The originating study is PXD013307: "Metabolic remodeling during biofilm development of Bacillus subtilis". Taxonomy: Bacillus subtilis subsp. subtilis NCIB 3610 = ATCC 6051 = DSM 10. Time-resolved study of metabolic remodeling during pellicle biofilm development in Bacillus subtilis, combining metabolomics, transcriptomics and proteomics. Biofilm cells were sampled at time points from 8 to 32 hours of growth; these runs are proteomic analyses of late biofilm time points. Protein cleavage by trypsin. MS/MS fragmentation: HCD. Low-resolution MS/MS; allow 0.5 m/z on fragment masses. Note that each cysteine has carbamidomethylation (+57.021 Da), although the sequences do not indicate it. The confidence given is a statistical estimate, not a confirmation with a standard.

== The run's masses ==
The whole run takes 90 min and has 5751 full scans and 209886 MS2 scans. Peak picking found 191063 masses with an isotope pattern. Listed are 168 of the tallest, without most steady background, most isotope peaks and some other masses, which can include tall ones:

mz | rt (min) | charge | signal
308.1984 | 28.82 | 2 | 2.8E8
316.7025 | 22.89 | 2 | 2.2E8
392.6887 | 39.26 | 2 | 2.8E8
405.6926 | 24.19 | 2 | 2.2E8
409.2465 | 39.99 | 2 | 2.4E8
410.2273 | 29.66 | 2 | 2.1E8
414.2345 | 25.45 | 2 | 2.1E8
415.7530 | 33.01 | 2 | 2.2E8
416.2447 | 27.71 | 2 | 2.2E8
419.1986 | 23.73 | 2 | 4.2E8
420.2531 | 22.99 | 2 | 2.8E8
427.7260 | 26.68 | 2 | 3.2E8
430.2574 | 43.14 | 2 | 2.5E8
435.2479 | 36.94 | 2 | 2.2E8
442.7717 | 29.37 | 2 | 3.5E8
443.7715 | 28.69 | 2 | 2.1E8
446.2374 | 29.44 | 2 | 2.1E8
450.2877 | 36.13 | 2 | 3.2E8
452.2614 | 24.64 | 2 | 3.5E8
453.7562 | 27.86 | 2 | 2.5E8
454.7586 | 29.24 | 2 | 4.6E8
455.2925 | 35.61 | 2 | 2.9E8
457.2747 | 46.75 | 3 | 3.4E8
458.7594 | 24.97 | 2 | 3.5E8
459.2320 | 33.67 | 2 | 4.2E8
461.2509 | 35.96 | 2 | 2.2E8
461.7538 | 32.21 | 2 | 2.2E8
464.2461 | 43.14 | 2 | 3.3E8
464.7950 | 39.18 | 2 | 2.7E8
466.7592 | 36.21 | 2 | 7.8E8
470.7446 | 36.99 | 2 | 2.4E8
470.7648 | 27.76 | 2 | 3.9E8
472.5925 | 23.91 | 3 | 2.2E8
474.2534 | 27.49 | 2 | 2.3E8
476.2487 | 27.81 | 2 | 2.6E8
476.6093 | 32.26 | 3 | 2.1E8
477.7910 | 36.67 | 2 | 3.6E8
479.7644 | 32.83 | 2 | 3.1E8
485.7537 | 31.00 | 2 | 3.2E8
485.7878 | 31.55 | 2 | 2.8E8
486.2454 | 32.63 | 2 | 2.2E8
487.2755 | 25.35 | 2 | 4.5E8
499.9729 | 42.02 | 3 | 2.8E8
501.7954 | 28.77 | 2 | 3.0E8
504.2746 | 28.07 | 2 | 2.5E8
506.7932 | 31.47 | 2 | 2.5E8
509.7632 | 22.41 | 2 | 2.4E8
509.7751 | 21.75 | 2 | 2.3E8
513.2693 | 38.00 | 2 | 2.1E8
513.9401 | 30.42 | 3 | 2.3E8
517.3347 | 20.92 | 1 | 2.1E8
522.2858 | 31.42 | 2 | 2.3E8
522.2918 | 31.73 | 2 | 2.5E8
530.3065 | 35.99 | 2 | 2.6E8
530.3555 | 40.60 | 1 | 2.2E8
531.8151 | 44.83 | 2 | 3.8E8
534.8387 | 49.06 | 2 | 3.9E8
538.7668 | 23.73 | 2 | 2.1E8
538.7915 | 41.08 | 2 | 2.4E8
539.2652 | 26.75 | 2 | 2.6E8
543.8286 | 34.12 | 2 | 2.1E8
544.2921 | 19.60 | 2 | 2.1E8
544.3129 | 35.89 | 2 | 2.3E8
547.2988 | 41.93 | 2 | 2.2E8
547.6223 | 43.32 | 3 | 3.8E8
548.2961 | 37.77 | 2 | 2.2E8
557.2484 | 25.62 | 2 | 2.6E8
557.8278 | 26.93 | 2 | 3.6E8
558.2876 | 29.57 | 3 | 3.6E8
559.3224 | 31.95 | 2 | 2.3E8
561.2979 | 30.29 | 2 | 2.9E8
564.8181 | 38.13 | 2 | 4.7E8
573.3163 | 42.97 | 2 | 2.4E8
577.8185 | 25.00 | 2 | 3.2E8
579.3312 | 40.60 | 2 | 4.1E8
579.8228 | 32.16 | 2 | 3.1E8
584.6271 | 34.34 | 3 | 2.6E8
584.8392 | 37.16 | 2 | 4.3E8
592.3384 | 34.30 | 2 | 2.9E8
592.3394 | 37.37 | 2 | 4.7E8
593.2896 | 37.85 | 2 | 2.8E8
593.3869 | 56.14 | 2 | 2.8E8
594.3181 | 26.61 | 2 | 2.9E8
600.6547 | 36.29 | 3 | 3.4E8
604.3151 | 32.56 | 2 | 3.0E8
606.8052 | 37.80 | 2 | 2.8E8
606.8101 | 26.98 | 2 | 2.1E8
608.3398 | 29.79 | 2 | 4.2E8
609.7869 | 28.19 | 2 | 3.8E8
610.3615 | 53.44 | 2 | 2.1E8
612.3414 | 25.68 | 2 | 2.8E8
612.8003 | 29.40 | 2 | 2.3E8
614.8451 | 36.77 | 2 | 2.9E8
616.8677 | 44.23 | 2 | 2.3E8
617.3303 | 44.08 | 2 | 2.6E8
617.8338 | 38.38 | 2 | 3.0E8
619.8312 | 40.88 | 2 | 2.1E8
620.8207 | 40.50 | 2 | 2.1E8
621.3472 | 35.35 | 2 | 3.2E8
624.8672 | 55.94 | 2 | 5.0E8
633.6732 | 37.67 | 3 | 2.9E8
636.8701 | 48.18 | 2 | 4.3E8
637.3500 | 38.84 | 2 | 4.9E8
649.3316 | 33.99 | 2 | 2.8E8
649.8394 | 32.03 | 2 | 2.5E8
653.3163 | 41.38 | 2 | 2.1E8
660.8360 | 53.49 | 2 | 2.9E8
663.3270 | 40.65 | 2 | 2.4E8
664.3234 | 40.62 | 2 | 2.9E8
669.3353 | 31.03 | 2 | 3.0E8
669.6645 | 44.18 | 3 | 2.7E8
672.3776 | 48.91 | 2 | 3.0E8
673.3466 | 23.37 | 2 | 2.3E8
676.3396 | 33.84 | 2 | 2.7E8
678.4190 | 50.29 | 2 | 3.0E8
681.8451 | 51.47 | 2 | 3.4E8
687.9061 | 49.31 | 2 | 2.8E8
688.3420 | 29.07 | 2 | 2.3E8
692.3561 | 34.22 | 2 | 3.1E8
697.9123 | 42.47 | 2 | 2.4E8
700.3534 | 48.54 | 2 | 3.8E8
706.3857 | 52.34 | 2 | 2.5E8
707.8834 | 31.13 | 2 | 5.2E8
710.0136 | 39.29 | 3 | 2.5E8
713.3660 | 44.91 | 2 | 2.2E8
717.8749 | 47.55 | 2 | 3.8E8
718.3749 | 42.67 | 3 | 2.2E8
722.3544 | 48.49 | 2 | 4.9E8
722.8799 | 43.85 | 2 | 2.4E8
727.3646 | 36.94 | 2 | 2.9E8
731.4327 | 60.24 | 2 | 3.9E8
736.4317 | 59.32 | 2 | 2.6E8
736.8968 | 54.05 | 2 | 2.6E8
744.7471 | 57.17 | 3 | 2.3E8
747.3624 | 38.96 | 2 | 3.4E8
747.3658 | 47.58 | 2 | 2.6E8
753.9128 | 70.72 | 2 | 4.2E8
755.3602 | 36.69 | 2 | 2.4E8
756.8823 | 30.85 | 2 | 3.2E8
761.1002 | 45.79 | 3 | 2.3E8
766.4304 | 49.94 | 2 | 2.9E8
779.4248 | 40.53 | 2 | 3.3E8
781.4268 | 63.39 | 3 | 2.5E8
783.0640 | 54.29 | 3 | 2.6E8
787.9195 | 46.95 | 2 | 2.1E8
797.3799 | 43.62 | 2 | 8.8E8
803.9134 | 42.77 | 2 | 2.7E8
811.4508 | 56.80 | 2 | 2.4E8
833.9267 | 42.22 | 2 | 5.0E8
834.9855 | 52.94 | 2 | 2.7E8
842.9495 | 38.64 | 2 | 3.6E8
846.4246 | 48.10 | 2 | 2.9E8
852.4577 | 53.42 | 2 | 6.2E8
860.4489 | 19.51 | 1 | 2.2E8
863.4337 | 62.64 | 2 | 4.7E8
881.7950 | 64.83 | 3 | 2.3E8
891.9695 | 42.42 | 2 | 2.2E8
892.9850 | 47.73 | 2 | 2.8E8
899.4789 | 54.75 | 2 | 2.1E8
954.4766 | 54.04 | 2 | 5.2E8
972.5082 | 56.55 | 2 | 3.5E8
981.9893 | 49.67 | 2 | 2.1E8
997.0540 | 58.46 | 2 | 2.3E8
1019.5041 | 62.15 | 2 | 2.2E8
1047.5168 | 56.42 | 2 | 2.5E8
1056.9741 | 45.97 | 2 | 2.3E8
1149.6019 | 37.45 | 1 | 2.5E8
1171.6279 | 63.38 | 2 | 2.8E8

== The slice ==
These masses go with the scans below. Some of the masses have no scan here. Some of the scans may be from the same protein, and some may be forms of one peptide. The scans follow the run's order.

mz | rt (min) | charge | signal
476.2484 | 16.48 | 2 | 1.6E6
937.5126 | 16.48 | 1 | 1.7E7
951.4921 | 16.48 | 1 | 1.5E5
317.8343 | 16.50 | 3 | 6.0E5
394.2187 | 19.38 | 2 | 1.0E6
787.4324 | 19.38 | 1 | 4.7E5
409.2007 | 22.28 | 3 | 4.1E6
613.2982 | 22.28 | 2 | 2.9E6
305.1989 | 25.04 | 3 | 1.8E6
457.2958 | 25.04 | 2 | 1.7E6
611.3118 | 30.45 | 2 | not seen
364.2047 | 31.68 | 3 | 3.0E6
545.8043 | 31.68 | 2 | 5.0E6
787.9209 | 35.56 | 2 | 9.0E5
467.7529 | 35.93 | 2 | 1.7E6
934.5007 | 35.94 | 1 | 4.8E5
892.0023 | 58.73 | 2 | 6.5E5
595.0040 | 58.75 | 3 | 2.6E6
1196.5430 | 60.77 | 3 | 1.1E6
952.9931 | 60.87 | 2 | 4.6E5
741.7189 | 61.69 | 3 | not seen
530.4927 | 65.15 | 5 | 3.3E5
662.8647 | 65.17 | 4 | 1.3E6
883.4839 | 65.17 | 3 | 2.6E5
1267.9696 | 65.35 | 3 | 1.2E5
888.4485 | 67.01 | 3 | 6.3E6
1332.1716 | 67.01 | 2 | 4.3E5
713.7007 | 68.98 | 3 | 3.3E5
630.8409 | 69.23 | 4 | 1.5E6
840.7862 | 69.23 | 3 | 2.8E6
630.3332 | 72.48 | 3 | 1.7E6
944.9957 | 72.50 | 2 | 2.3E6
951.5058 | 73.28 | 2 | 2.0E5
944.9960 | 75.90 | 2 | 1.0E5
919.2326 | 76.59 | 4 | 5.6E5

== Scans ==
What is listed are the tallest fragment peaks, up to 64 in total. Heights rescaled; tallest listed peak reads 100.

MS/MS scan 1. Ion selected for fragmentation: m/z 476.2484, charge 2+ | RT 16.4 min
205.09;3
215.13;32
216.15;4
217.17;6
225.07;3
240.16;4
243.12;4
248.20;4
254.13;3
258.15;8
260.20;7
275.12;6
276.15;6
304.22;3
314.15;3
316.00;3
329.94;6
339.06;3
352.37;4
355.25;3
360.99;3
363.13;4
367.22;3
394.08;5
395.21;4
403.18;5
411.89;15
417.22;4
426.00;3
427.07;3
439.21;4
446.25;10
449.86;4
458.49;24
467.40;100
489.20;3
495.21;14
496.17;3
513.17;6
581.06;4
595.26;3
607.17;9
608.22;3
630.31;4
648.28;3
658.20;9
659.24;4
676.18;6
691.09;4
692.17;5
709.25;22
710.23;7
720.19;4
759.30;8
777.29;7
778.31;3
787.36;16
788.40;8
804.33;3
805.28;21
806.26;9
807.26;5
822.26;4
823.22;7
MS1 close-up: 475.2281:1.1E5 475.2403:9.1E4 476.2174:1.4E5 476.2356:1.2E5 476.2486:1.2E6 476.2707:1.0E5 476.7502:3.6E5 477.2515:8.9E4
Best hit: ELNRYEK
ID confidence: 99%
From: Lon protease 1 (lon1, P37945)
Assigned peaks:
215.13,a2
225.07,b2-H2O
243.12,b2
258.15,y2-H2O
276.15,y2
339.06,b3-H2O
411.89,y6 2+
439.21,y3
467.40,precursor-H2O 2+
495.21,b4-H2O
513.17,b4
595.26,y4
648.28,a5
658.20,b5-H2O
676.18,b5
709.25,y5
710.23,y5 M+1
787.36,b6-H2O
788.40,b6-H2O M+1
804.33,y6-H2O
805.28,b6
806.26,b6 M+1

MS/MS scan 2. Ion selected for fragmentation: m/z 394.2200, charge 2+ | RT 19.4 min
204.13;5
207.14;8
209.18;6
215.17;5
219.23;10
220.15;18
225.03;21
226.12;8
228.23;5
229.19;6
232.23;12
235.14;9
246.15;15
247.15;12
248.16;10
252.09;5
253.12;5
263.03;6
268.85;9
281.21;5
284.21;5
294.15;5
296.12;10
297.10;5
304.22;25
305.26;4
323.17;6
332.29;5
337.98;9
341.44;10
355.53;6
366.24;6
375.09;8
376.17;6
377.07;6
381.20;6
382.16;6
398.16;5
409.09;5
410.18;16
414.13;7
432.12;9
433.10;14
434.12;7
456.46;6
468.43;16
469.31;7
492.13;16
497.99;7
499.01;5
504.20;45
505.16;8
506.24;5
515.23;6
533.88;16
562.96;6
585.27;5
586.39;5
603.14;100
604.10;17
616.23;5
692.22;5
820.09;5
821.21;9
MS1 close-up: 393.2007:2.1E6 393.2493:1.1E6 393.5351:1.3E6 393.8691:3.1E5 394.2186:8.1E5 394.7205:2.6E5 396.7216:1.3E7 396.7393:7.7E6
Best hit: AIVAEER
ID confidence: 90%
From: Lon protease 1 (lon1, P37945)
Assigned peaks:
284.21,b3
304.22,y2
433.10,y3
504.20,y4
505.16,y4 M+1
603.14,y5
604.10,y5 M+1

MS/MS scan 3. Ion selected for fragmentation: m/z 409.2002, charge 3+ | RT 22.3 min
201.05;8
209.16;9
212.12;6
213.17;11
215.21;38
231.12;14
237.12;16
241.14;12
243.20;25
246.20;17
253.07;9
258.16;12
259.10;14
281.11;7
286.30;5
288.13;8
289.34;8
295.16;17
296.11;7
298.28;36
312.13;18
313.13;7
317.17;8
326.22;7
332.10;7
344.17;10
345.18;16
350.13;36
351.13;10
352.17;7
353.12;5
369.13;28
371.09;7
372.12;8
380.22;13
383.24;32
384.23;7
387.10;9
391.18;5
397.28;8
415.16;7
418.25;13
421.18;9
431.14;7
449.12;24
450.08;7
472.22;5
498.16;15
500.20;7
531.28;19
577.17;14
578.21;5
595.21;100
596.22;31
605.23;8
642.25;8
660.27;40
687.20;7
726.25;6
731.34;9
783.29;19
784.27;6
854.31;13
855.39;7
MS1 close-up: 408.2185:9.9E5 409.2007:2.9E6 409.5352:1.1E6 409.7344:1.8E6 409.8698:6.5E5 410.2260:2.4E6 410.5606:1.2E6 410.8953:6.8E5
Best hit: IEEAGMPDHVK
ID confidence: 99%
From: Lon protease 1 (lon1, P37945)
Assigned peaks:
246.20,y2
298.28,y5 2+
344.17,a3
372.12,b3
383.24,y3
384.23,y3 M+1
415.16,a4
498.16,y4
500.20,b5
531.28,b10-H2O 2+
595.21,y5
596.22,y5 M+1
726.25,y6
783.29,y7
784.27,y7 M+1
854.31,y8
855.39,y8 M+1

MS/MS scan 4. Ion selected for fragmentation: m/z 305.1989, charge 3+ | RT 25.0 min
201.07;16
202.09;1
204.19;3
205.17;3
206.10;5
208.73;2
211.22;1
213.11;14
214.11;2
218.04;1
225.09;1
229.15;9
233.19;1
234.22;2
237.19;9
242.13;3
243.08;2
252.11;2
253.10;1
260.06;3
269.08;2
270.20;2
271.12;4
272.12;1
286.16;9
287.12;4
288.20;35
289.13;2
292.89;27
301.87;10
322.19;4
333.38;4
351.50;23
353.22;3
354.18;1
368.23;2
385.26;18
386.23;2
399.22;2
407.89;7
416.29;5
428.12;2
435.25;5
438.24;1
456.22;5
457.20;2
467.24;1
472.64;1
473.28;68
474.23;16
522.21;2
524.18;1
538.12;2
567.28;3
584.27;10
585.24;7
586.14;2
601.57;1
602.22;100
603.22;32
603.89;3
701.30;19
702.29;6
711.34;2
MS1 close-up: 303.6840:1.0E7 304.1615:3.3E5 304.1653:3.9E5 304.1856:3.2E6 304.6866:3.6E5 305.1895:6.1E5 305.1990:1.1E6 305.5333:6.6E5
Best hit: VLVEGLKR
ID confidence: 90%
From: Lon protease 1 (lon1, P37945)
Assigned peaks:
208.73,y3 2+
213.11,b2
237.19,y4 2+
286.16,y2-NH3
301.87,y5 2+
351.50,y6 2+
407.89,y7 2+
416.29,y3
456.22,y4-NH3
457.20,y4-NH3 M+1
473.28,y4
474.23,y4 M+1
584.27,y5-H2O
602.22,y5
603.22,y5 M+1
701.30,y6
702.29,y6 M+1

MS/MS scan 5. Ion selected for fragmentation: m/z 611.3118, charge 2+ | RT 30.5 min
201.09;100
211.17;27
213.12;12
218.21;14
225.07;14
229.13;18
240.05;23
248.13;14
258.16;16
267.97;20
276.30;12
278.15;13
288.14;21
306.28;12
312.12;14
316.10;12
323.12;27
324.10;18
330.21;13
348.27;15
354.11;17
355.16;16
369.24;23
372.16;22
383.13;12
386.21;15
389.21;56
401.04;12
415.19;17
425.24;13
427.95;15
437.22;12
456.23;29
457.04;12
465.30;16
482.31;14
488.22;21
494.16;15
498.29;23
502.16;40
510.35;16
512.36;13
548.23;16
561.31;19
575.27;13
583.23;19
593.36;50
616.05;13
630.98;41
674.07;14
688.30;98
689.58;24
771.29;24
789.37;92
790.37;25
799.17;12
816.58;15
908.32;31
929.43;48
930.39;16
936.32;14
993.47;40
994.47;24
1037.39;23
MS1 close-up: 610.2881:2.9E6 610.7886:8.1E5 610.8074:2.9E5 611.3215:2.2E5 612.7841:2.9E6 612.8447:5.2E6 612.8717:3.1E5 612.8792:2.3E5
Best hit: EVGM[+15.9949]TGEITLR
ID confidence: 99%
From: Lon protease 1 (lon1, P37945)
Assigned peaks:
201.09,a2
229.13,b2
258.16,a3
267.97,b3-H2O
288.14,y2
316.10,y5 2+
372.16,y3-NH3
389.21,y3
415.19,b4-H2O
502.16,y4
688.30,y6
789.37,y7
790.37,y7 M+1
936.32,y8
993.47,y9
994.47,y9 M+1

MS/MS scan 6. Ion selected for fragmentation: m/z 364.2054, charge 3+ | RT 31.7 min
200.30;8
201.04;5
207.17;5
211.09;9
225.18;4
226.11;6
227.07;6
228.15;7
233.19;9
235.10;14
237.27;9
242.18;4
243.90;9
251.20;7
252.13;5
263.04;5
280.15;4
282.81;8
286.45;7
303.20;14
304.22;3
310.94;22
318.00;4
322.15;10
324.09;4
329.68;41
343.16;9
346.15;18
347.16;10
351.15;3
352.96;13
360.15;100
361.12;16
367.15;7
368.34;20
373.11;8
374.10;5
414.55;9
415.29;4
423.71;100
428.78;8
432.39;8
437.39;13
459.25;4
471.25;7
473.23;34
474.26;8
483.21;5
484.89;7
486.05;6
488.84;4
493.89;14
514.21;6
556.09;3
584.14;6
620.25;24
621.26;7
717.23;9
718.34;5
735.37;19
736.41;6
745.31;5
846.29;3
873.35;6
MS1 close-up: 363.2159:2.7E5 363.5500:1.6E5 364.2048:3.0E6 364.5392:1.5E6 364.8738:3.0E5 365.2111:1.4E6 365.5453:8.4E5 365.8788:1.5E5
Best hit: NLQDFIGKR
ID confidence: 99%
From: Lon protease 1 (lon1, P37945)
Assigned peaks:
211.09,b2-NH3
228.15,b2
237.27,y4 2+
303.20,y2
310.94,y5 2+
343.16,y3-NH3
360.15,y3
361.12,y3 M+1
368.34,y6 2+
423.71,y7-H2O 2+ or y7-NH3 2+
432.39,y7 2+
471.25,b4
473.23,y4
474.26,y4 M+1
488.84,y8 2+
620.25,y5
621.26,y5 M+1
735.37,y6
736.41,y6 M+1

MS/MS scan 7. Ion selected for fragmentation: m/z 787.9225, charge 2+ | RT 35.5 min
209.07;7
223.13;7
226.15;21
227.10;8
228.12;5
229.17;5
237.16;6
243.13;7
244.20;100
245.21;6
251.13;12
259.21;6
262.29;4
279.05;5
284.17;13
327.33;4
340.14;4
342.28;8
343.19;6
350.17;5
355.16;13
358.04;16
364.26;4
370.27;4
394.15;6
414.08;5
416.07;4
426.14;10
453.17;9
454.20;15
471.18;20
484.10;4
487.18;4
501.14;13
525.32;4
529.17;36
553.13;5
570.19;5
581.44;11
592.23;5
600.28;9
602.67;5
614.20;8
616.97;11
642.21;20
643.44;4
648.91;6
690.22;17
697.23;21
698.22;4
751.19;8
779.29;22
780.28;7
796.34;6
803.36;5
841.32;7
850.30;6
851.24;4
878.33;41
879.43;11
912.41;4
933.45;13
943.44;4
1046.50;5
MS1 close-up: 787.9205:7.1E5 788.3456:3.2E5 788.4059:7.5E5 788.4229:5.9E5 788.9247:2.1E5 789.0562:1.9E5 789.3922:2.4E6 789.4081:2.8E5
Best hit: YDIHIHVPEGAVPK
ID confidence: 99%
From: Lon protease 1 (lon1, P37945)
Assigned peaks:
226.15,y2-H2O
244.20,y2
251.13,a2
279.05,b2
343.19,y3
414.08,y4
453.17,y5-H2O
454.20,y5-NH3
471.18,y5
501.14,a4
529.17,b4
581.44,b10 2+
592.23,y11 2+
600.28,y6
614.20,a5
616.97,b11 2+
642.21,b5
648.91,y12 2+
697.23,y7
698.22,y7 M+1
779.29,b6
780.28,b6 M+1
796.34,y8
878.33,b7
879.43,b7 M+1
933.45,y9
1046.50,y10

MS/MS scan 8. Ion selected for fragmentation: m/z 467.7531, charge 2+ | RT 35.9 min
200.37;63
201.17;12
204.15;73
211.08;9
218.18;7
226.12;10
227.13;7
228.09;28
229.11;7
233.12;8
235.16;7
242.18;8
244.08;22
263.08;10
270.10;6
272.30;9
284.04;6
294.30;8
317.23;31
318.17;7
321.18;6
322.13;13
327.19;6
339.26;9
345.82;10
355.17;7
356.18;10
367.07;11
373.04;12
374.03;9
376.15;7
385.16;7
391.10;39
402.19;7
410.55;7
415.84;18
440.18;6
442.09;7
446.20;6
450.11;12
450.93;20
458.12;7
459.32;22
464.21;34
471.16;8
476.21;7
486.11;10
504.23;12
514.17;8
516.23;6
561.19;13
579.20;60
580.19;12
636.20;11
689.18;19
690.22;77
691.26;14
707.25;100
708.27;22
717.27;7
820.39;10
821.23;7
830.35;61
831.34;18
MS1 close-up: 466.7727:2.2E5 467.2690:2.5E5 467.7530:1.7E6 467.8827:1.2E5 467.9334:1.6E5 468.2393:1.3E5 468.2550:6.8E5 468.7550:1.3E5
Relative to scan 6, this peptide measures about 156.10 Da lighter. Recurring here: scan 6's b2 and b4. Moved by the same mass: that scan's y3 to 204.15 (y2 here), y4 to 317.23 (y3 here), y5 to 464.21 (y4 here), y6 to 579.20 (y5 here).
Best hit: NLQDFIGK
ID confidence: 99%
From: Lon protease 1 (lon1, P37945)
Assigned peaks:
204.15,y2
211.08,b2-NH3
228.09,b2
317.23,y3
339.26,b3-NH3
356.18,b3
446.20,y4-H2O
464.21,y4
471.16,b4
561.19,y5-H2O
579.20,y5
580.19,y5 M+1
707.25,y6
708.27,y6 M+1
820.39,y7
821.23,y7 M+1

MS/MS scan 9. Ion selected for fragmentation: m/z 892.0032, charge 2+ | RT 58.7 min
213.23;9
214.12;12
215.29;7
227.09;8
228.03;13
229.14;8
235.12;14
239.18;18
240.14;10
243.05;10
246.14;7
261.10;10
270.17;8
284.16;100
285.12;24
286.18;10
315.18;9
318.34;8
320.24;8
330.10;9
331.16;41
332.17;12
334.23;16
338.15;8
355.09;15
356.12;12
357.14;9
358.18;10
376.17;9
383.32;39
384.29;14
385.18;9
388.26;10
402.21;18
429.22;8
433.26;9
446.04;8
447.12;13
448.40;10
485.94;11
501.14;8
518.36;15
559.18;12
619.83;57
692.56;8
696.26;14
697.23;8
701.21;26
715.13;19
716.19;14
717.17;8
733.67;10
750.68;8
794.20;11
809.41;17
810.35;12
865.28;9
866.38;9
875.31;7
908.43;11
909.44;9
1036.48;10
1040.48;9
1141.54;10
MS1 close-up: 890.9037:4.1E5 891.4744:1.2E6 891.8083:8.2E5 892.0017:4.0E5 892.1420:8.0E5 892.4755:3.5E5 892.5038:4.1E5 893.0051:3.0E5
Best hit: GLLVYPTMVLHLDVGR
ID confidence: 99%
From: Lon protease 1 (lon1, P37945)
Assigned peaks:
214.12,y2-H2O
284.16,b3
331.16,y3
383.32,b4
384.29,b4 M+1
429.22,y4-NH3
446.04,y4
518.36,a5
559.18,y5
619.83,y11 2+
696.26,y6
697.23,y6 M+1
750.68,y13 2+
809.41,y7
875.31,b8
908.43,y8

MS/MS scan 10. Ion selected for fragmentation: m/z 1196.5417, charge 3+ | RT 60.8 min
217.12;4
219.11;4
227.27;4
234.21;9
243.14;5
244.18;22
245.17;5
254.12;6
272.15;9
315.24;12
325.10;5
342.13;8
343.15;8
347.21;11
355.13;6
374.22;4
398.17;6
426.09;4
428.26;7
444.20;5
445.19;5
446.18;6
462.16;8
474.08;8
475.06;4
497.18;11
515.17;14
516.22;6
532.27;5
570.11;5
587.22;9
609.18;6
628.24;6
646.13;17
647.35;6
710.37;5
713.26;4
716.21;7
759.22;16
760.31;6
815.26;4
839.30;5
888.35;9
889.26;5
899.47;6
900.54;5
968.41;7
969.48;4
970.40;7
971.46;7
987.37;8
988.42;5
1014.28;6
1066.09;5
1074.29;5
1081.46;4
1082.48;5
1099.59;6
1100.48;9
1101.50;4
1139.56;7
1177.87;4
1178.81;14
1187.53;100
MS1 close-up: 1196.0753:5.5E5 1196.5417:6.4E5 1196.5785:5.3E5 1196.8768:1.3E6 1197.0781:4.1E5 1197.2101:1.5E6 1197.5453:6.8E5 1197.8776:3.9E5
Best hit: GDPSSAMLEVLDPEQNSSFSDHYIEETFDLSK
ID confidence: 99%
From: Lon protease 1 (lon1, P37945)
Assigned peaks:
217.12,y2-NH3
234.21,y2
347.21,y3
426.09,b5-H2O
445.19,y4-NH3
462.16,y4
497.18,b6-H2O
515.17,b6
516.22,b6 M+1
628.24,b7-H2O
646.13,b7
710.37,y6
759.22,b8
760.31,b8 M+1
839.30,y7
888.35,b9
889.26,b9 M+1
968.41,y8
987.37,b10
988.42,b10 M+1
1081.46,y9
1082.48,b11-H2O
1100.48,b11
1101.50,b11 M+1
1187.53,y20 2+

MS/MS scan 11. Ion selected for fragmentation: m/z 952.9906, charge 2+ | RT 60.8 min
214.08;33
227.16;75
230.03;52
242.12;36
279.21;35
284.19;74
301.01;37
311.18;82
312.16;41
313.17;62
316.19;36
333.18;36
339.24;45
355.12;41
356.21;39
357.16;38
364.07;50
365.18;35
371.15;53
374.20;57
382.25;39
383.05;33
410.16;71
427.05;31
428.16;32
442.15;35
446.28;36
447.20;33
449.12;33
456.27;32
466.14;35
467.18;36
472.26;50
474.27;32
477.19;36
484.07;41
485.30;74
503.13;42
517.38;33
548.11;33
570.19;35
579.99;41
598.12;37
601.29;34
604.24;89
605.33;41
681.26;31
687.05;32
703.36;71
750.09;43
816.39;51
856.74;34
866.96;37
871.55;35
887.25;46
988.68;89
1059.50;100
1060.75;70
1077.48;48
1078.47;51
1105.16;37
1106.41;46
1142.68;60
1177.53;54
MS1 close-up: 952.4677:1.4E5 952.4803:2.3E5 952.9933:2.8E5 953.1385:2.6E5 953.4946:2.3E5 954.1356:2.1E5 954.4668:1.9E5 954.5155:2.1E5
Best hit: DGPSAGITM[+15.9949]ATALVSALTGR
ID confidence: 99%
From: Lon protease 1 (lon1, P37945)
Assigned peaks:
214.08,y2-H2O
242.12,a3
333.18,y3
428.16,b5
446.28,y4
598.12,b7
604.24,y6
605.33,y6 M+1
681.26,b8-H2O
703.36,y7
816.39,y8
866.96,y18 2+
1059.50,y11

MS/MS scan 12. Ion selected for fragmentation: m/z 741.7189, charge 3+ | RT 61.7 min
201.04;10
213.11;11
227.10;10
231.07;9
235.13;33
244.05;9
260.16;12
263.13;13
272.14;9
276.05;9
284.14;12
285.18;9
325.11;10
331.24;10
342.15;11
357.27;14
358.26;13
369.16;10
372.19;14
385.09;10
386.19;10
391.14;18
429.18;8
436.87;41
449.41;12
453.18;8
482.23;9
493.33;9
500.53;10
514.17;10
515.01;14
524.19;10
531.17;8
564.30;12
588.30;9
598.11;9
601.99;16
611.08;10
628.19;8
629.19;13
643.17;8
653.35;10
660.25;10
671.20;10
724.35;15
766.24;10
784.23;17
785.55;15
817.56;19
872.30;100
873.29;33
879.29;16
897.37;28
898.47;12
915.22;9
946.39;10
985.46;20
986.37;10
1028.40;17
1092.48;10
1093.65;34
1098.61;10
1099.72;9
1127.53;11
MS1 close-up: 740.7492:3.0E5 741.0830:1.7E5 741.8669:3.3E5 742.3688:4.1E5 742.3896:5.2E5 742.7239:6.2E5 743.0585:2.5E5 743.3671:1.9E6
Best hit: unidentified

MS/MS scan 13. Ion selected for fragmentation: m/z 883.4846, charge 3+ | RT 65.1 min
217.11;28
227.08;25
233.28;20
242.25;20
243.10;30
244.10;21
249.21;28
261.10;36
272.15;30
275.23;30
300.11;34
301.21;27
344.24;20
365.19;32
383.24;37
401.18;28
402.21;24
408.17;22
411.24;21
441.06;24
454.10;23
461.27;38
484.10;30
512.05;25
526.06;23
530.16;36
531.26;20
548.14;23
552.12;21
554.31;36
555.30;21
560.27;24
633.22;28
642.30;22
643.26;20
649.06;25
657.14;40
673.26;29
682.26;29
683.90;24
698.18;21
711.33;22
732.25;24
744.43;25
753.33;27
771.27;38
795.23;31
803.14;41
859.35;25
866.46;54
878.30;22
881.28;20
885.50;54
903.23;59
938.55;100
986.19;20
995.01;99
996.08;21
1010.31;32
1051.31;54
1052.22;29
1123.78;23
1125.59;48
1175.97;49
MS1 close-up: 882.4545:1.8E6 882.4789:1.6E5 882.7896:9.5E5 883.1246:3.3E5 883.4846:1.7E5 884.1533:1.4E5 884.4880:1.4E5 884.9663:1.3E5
Best hit: EGLTFILASHLDEVLEHALVGEKK
ID confidence: 99%
From: Lon protease 1 (lon1, P37945)
Assigned peaks:
272.15,a3
275.23,y2
300.11,b3
383.24,b4-H2O
401.18,b4
461.27,y4
548.14,b5
560.27,y5
673.26,y6
744.43,y7
859.35,y15 2+
881.28,y8
995.01,y18 2+
1010.31,y9
1051.31,y19 2+
1123.78,y10

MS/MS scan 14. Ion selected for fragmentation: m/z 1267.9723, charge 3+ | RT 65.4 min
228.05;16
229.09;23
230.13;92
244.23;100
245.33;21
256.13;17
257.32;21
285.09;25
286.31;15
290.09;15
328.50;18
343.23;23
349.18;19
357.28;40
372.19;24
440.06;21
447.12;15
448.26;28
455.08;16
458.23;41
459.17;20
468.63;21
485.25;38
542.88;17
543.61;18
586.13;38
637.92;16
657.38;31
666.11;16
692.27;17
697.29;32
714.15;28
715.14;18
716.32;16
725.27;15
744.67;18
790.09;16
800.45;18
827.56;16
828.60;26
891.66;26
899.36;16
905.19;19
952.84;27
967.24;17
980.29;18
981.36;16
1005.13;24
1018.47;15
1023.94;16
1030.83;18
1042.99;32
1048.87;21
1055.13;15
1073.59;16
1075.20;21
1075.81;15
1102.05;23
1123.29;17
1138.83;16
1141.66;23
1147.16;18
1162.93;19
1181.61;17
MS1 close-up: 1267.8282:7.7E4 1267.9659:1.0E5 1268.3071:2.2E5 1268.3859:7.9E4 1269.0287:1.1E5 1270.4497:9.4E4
Best hit: unassigned

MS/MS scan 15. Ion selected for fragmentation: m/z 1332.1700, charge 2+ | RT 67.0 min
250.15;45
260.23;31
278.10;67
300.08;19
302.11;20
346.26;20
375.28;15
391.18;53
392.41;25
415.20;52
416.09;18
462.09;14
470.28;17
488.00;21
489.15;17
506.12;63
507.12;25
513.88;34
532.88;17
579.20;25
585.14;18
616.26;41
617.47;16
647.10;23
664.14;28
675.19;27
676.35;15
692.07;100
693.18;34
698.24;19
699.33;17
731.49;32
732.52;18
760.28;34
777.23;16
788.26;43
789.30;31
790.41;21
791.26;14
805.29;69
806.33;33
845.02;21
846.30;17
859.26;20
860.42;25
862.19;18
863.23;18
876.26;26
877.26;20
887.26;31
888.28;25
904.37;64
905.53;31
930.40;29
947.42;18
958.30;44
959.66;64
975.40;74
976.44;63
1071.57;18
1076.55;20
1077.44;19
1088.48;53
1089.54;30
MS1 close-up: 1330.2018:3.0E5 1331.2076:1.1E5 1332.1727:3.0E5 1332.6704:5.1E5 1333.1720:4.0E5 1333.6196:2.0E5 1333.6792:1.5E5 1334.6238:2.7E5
Best hit: NYIDWLVALPWTDETDDKLDLK
ID confidence: 99%
From: Lon protease 1 (lon1, P37945)
Assigned peaks:
250.15,a2
260.23,y2
278.10,b2
375.28,y3
391.18,b3
470.28,y4-H2O
488.00,b4-H2O or y4
506.12,b4
507.12,b4 M+1
616.26,y5
664.14,a5
675.19,b5-NH3
676.35,b5-NH3 M+1
692.07,b5
693.18,b5 M+1
731.49,y6
732.52,y6 M+1
777.23,a6
788.26,y13 2+ or b6-NH3
805.29,b6
806.33,b6 M+1
845.02,y14 2+
846.30,y7
876.26,a7
887.26,b7-NH3
904.37,b7
905.53,b7 M+1
930.40,y8-NH3 or y16 2+
947.42,y8
958.30,b8-NH3
975.40,b8
1071.57,b9-NH3
1076.55,y9
1088.48,b9
1089.54,b9 M+1

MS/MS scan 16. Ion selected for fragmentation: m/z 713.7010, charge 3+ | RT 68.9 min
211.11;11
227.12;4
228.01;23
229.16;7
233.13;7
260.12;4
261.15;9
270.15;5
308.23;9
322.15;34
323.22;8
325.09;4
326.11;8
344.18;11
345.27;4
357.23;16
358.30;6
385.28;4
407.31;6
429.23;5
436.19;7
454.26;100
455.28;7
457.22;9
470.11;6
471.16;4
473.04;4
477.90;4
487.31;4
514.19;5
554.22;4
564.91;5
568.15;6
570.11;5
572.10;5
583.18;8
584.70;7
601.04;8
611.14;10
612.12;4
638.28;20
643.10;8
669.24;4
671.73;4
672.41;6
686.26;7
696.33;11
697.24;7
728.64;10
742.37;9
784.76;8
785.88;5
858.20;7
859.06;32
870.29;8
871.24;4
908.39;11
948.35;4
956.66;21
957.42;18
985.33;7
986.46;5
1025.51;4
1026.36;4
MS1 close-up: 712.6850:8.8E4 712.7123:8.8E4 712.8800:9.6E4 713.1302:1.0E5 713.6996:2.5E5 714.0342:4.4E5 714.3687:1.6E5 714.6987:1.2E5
Best hit: LNPVFLLDEIDKMSSDFR
ID confidence: 99%
From: Lon protease 1 (lon1, P37945)
Assigned peaks:
228.01,b2
322.15,y2
325.09,b3
554.22,b5-NH3
611.14,y5
612.12,y5 M+1
671.73,y11 2+
728.64,y12 2+
742.37,y6
784.76,y13 2+
870.29,y7
871.24,y7 M+1
908.39,y15 2+
956.66,y16 2+
985.33,y8
986.46,y8 M+1

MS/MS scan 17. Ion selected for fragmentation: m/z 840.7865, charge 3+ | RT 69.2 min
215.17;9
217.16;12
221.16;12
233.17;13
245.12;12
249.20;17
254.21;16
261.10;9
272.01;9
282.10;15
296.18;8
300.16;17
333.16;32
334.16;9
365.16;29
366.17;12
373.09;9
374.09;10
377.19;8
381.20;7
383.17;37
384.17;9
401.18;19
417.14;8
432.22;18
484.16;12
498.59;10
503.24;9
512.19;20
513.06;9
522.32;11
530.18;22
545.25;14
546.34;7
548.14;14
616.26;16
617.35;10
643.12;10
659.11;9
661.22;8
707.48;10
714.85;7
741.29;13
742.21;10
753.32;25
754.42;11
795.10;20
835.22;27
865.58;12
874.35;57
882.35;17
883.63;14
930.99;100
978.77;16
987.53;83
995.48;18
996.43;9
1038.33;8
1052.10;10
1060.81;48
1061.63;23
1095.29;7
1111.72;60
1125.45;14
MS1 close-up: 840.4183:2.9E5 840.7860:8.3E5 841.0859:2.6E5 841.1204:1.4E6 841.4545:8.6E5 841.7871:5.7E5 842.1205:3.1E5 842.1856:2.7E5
Compared with scan 13, the neutral mass is about 128.09 Da lighter. Recurring here: scan 13's b3, b4 and b5. Shifted by that mass: that scan's y4 to 333.16 (y3 here), y5 to 432.22 (y4 here), y6 to 545.25 (y5 here), y7 to 616.26 (y6 here), y8 to 753.32 (y7 here).
Best hit: EGLTFILASHLDEVLEHALVGEK
ID confidence: 99%
From: Lon protease 1 (lon1, P37945)
Assigned peaks:
272.01,a3
282.10,b3-H2O
300.16,b3
333.16,y3
377.19,y7 2+
383.17,b4-H2O
384.17,b4-H2O M+1
401.18,b4
432.22,y4
530.18,b5-H2O or y14 3+
545.25,y5
548.14,b5
616.26,y6
753.32,y7
754.42,y7 M+1
795.10,y14 2+
874.35,y16 2+
882.35,y8
930.99,y17 2+
987.53,y18 2+
995.48,y9
996.43,y9 M+1
1060.81,y19 2+

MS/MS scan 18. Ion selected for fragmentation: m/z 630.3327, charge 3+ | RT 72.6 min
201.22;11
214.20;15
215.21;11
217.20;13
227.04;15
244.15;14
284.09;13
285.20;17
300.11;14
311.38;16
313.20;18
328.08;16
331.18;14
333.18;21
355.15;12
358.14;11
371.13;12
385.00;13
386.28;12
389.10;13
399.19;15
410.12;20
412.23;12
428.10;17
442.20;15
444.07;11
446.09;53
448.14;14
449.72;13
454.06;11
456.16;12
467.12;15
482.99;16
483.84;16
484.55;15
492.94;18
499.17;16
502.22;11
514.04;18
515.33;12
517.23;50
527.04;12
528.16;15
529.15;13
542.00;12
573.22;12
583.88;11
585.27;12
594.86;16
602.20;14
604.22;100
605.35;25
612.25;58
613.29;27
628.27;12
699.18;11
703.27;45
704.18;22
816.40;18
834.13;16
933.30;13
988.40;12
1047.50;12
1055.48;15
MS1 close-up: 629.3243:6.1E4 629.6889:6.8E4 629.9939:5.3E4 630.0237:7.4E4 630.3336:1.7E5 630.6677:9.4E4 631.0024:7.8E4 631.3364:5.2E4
Relative to scan 11, the neutral mass is about 15.99 Da lighter. Shared peaks include that scan's b5, y3, y4, y6, y7 and y8.
Best hit: DGPSAGITMATALVSALTGR
ID confidence: 99%
From: Lon protease 1 (lon1, P37945)
Assigned peaks:
333.18,y3
410.12,b5-H2O
428.10,b5
446.09,y4
467.12,b6-H2O
517.23,y5
604.22,y6
605.35,y6 M+1
699.18,b8
703.27,y7
704.18,y7 M+1
816.40,y8

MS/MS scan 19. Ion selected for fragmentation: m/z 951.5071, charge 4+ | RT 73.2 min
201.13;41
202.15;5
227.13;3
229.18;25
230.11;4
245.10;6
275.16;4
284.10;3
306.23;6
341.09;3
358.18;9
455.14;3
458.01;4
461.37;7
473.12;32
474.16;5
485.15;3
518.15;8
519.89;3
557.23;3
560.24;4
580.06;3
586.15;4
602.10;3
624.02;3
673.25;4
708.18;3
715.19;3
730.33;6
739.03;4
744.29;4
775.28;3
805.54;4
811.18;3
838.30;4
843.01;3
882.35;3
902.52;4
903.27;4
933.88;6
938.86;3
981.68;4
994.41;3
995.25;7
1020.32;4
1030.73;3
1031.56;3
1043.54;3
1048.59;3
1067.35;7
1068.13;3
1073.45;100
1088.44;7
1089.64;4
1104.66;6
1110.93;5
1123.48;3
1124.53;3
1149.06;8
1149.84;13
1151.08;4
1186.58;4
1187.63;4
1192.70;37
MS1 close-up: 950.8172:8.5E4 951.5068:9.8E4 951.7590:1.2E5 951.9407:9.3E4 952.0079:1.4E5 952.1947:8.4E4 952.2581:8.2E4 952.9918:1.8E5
Best hit: DIEDIPESVREGLTFILASHLDEVLEHALVGEKK selected as M+1
ID confidence: 90%
From: Lon protease 1 (lon1, P37945)
Assigned peaks:
201.13,a2
229.18,b2
275.16,y2
358.18,b3
461.37,y4
473.12,b4
474.16,b4 M+1
560.24,y5
586.15,b5
1043.54,b19 2+
1149.06,y31 3+

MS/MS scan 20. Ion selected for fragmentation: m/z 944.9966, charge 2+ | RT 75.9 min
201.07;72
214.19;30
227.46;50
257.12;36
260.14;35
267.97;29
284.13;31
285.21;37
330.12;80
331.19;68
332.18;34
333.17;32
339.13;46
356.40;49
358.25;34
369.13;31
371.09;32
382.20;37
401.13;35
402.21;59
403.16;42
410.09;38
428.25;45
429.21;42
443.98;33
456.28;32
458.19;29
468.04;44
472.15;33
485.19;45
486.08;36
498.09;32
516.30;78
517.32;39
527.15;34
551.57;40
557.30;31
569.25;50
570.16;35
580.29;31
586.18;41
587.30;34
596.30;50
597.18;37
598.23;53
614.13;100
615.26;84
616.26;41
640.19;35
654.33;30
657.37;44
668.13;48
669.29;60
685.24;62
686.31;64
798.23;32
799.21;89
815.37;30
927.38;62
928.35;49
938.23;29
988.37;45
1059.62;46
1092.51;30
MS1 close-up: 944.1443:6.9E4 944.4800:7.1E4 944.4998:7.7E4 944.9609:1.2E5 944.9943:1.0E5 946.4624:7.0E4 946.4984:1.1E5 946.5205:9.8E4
Relative to scan 11, the neutral mass is about 15.99 Da lighter. Shared peaks include that scan's b5, b7 and y11.
Best hit: DGPSAGITMATALVSALTGR
ID confidence: 90%
From: Lon protease 1 (lon1, P37945)
Assigned peaks:
214.19,y2-H2O
339.13,b4-H2O
428.25,b5
485.19,b6
580.29,b7-H2O
598.23,b7
988.37,y10
1059.62,y11

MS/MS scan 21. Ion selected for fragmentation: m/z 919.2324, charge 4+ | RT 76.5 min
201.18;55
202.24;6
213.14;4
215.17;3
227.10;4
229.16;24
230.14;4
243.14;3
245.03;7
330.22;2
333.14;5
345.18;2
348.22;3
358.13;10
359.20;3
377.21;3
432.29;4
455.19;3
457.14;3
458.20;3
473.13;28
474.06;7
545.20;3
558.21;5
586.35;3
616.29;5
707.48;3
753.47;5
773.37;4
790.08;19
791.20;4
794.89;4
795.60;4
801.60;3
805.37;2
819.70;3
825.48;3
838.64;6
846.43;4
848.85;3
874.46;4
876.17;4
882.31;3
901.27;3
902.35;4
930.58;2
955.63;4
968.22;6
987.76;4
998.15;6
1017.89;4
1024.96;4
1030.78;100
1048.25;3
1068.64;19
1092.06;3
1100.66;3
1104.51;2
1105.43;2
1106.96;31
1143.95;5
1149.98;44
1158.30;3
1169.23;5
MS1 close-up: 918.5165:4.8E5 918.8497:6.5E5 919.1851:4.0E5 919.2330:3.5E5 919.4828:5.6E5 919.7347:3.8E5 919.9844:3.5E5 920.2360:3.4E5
Compared with scan 17, the neutral mass is about 1153.56 Da heavier. The peaks in common include scan 17's y3, y4, y5, y6, y7, y7 2+ and y17 2+.
Best hit: DIEDIPESVREGLTFILASHLDEVLEHALVGEK
ID confidence: 90%
From: Lon protease 1 (lon1, P37945)
Assigned peaks:
201.18,a2
229.16,b2
330.22,a3
333.14,y3
358.13,b3
359.20,b3 M+1
377.21,y7 2+
432.29,y4
455.19,b4-H2O
473.13,b4
474.06,b4 M+1
545.20,y5
586.35,b5
616.29,y6
753.47,y7
930.58,y17 2+

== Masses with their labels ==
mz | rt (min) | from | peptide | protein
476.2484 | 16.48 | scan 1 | ELNRYEK | lon1
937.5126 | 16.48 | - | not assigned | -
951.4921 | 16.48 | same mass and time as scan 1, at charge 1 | ELNRYEK | lon1
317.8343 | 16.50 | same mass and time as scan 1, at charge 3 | ELNRYEK | lon1
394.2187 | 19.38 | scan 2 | AIVAEER | lon1
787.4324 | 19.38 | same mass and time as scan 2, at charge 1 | AIVAEER | lon1
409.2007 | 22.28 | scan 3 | IEEAGMPDHVK | lon1
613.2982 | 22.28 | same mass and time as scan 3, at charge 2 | IEEAGMPDHVK | lon1
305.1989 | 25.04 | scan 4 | VLVEGLKR | lon1
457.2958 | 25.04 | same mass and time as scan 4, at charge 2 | VLVEGLKR | lon1
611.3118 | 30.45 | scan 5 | EVGM[+15.9949]TGEITLR | lon1
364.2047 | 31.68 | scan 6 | NLQDFIGKR | lon1
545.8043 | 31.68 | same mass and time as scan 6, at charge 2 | NLQDFIGKR | lon1
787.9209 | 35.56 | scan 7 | YDIHIHVPEGAVPK | lon1
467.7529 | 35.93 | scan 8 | NLQDFIGK | lon1
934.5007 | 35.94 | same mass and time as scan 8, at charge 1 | NLQDFIGK | lon1
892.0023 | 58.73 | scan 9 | GLLVYPTMVLHLDVGR | lon1
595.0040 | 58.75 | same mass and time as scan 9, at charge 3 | GLLVYPTMVLHLDVGR | lon1
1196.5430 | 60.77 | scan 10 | GDPSSAMLEVLDPEQNSSFSDHYIEETFDLSK | lon1
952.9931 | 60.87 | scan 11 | DGPSAGITM[+15.9949]ATALVSALTGR | lon1
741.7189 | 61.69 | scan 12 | not assigned | -
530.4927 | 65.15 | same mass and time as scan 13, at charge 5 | EGLTFILASHLDEVLEHALVGEKK | lon1
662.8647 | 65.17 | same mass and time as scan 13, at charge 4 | EGLTFILASHLDEVLEHALVGEKK | lon1
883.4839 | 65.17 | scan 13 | EGLTFILASHLDEVLEHALVGEKK | lon1
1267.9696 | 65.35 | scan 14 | not assigned | -
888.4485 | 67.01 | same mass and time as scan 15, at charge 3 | NYIDWLVALPWTDETDDKLDLK | lon1
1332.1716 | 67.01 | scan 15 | NYIDWLVALPWTDETDDKLDLK | lon1
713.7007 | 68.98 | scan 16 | LNPVFLLDEIDKMSSDFR | lon1
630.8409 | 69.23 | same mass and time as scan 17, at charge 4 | EGLTFILASHLDEVLEHALVGEK | lon1
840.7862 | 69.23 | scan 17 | EGLTFILASHLDEVLEHALVGEK | lon1
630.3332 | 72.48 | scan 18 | DGPSAGITMATALVSALTGR | lon1
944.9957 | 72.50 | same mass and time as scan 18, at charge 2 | DGPSAGITMATALVSALTGR | lon1
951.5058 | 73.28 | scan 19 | DIEDIPESVREGLTFILASHLDEVLEHALVGEKK selected as M+1 | lon1
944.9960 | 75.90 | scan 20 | DGPSAGITMATALVSALTGR | lon1
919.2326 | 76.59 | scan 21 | DIEDIPESVREGLTFILASHLDEVLEHALVGEK | lon1

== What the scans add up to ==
- Scans 1, 2, 3, 4, 5, 6, 7, 8, 9, 10, 11, 13, 15, 16, 17, 18, 19, 20 and 21: 17 peptides of Lon protease 1 (lon1, P37945). These scans cover residues 16-31, 88-95, 256-266, 272-278, 291-312, 414-463, 557-563, 572-580, 660-693, 698-708 and 741-774 of its 774 residues.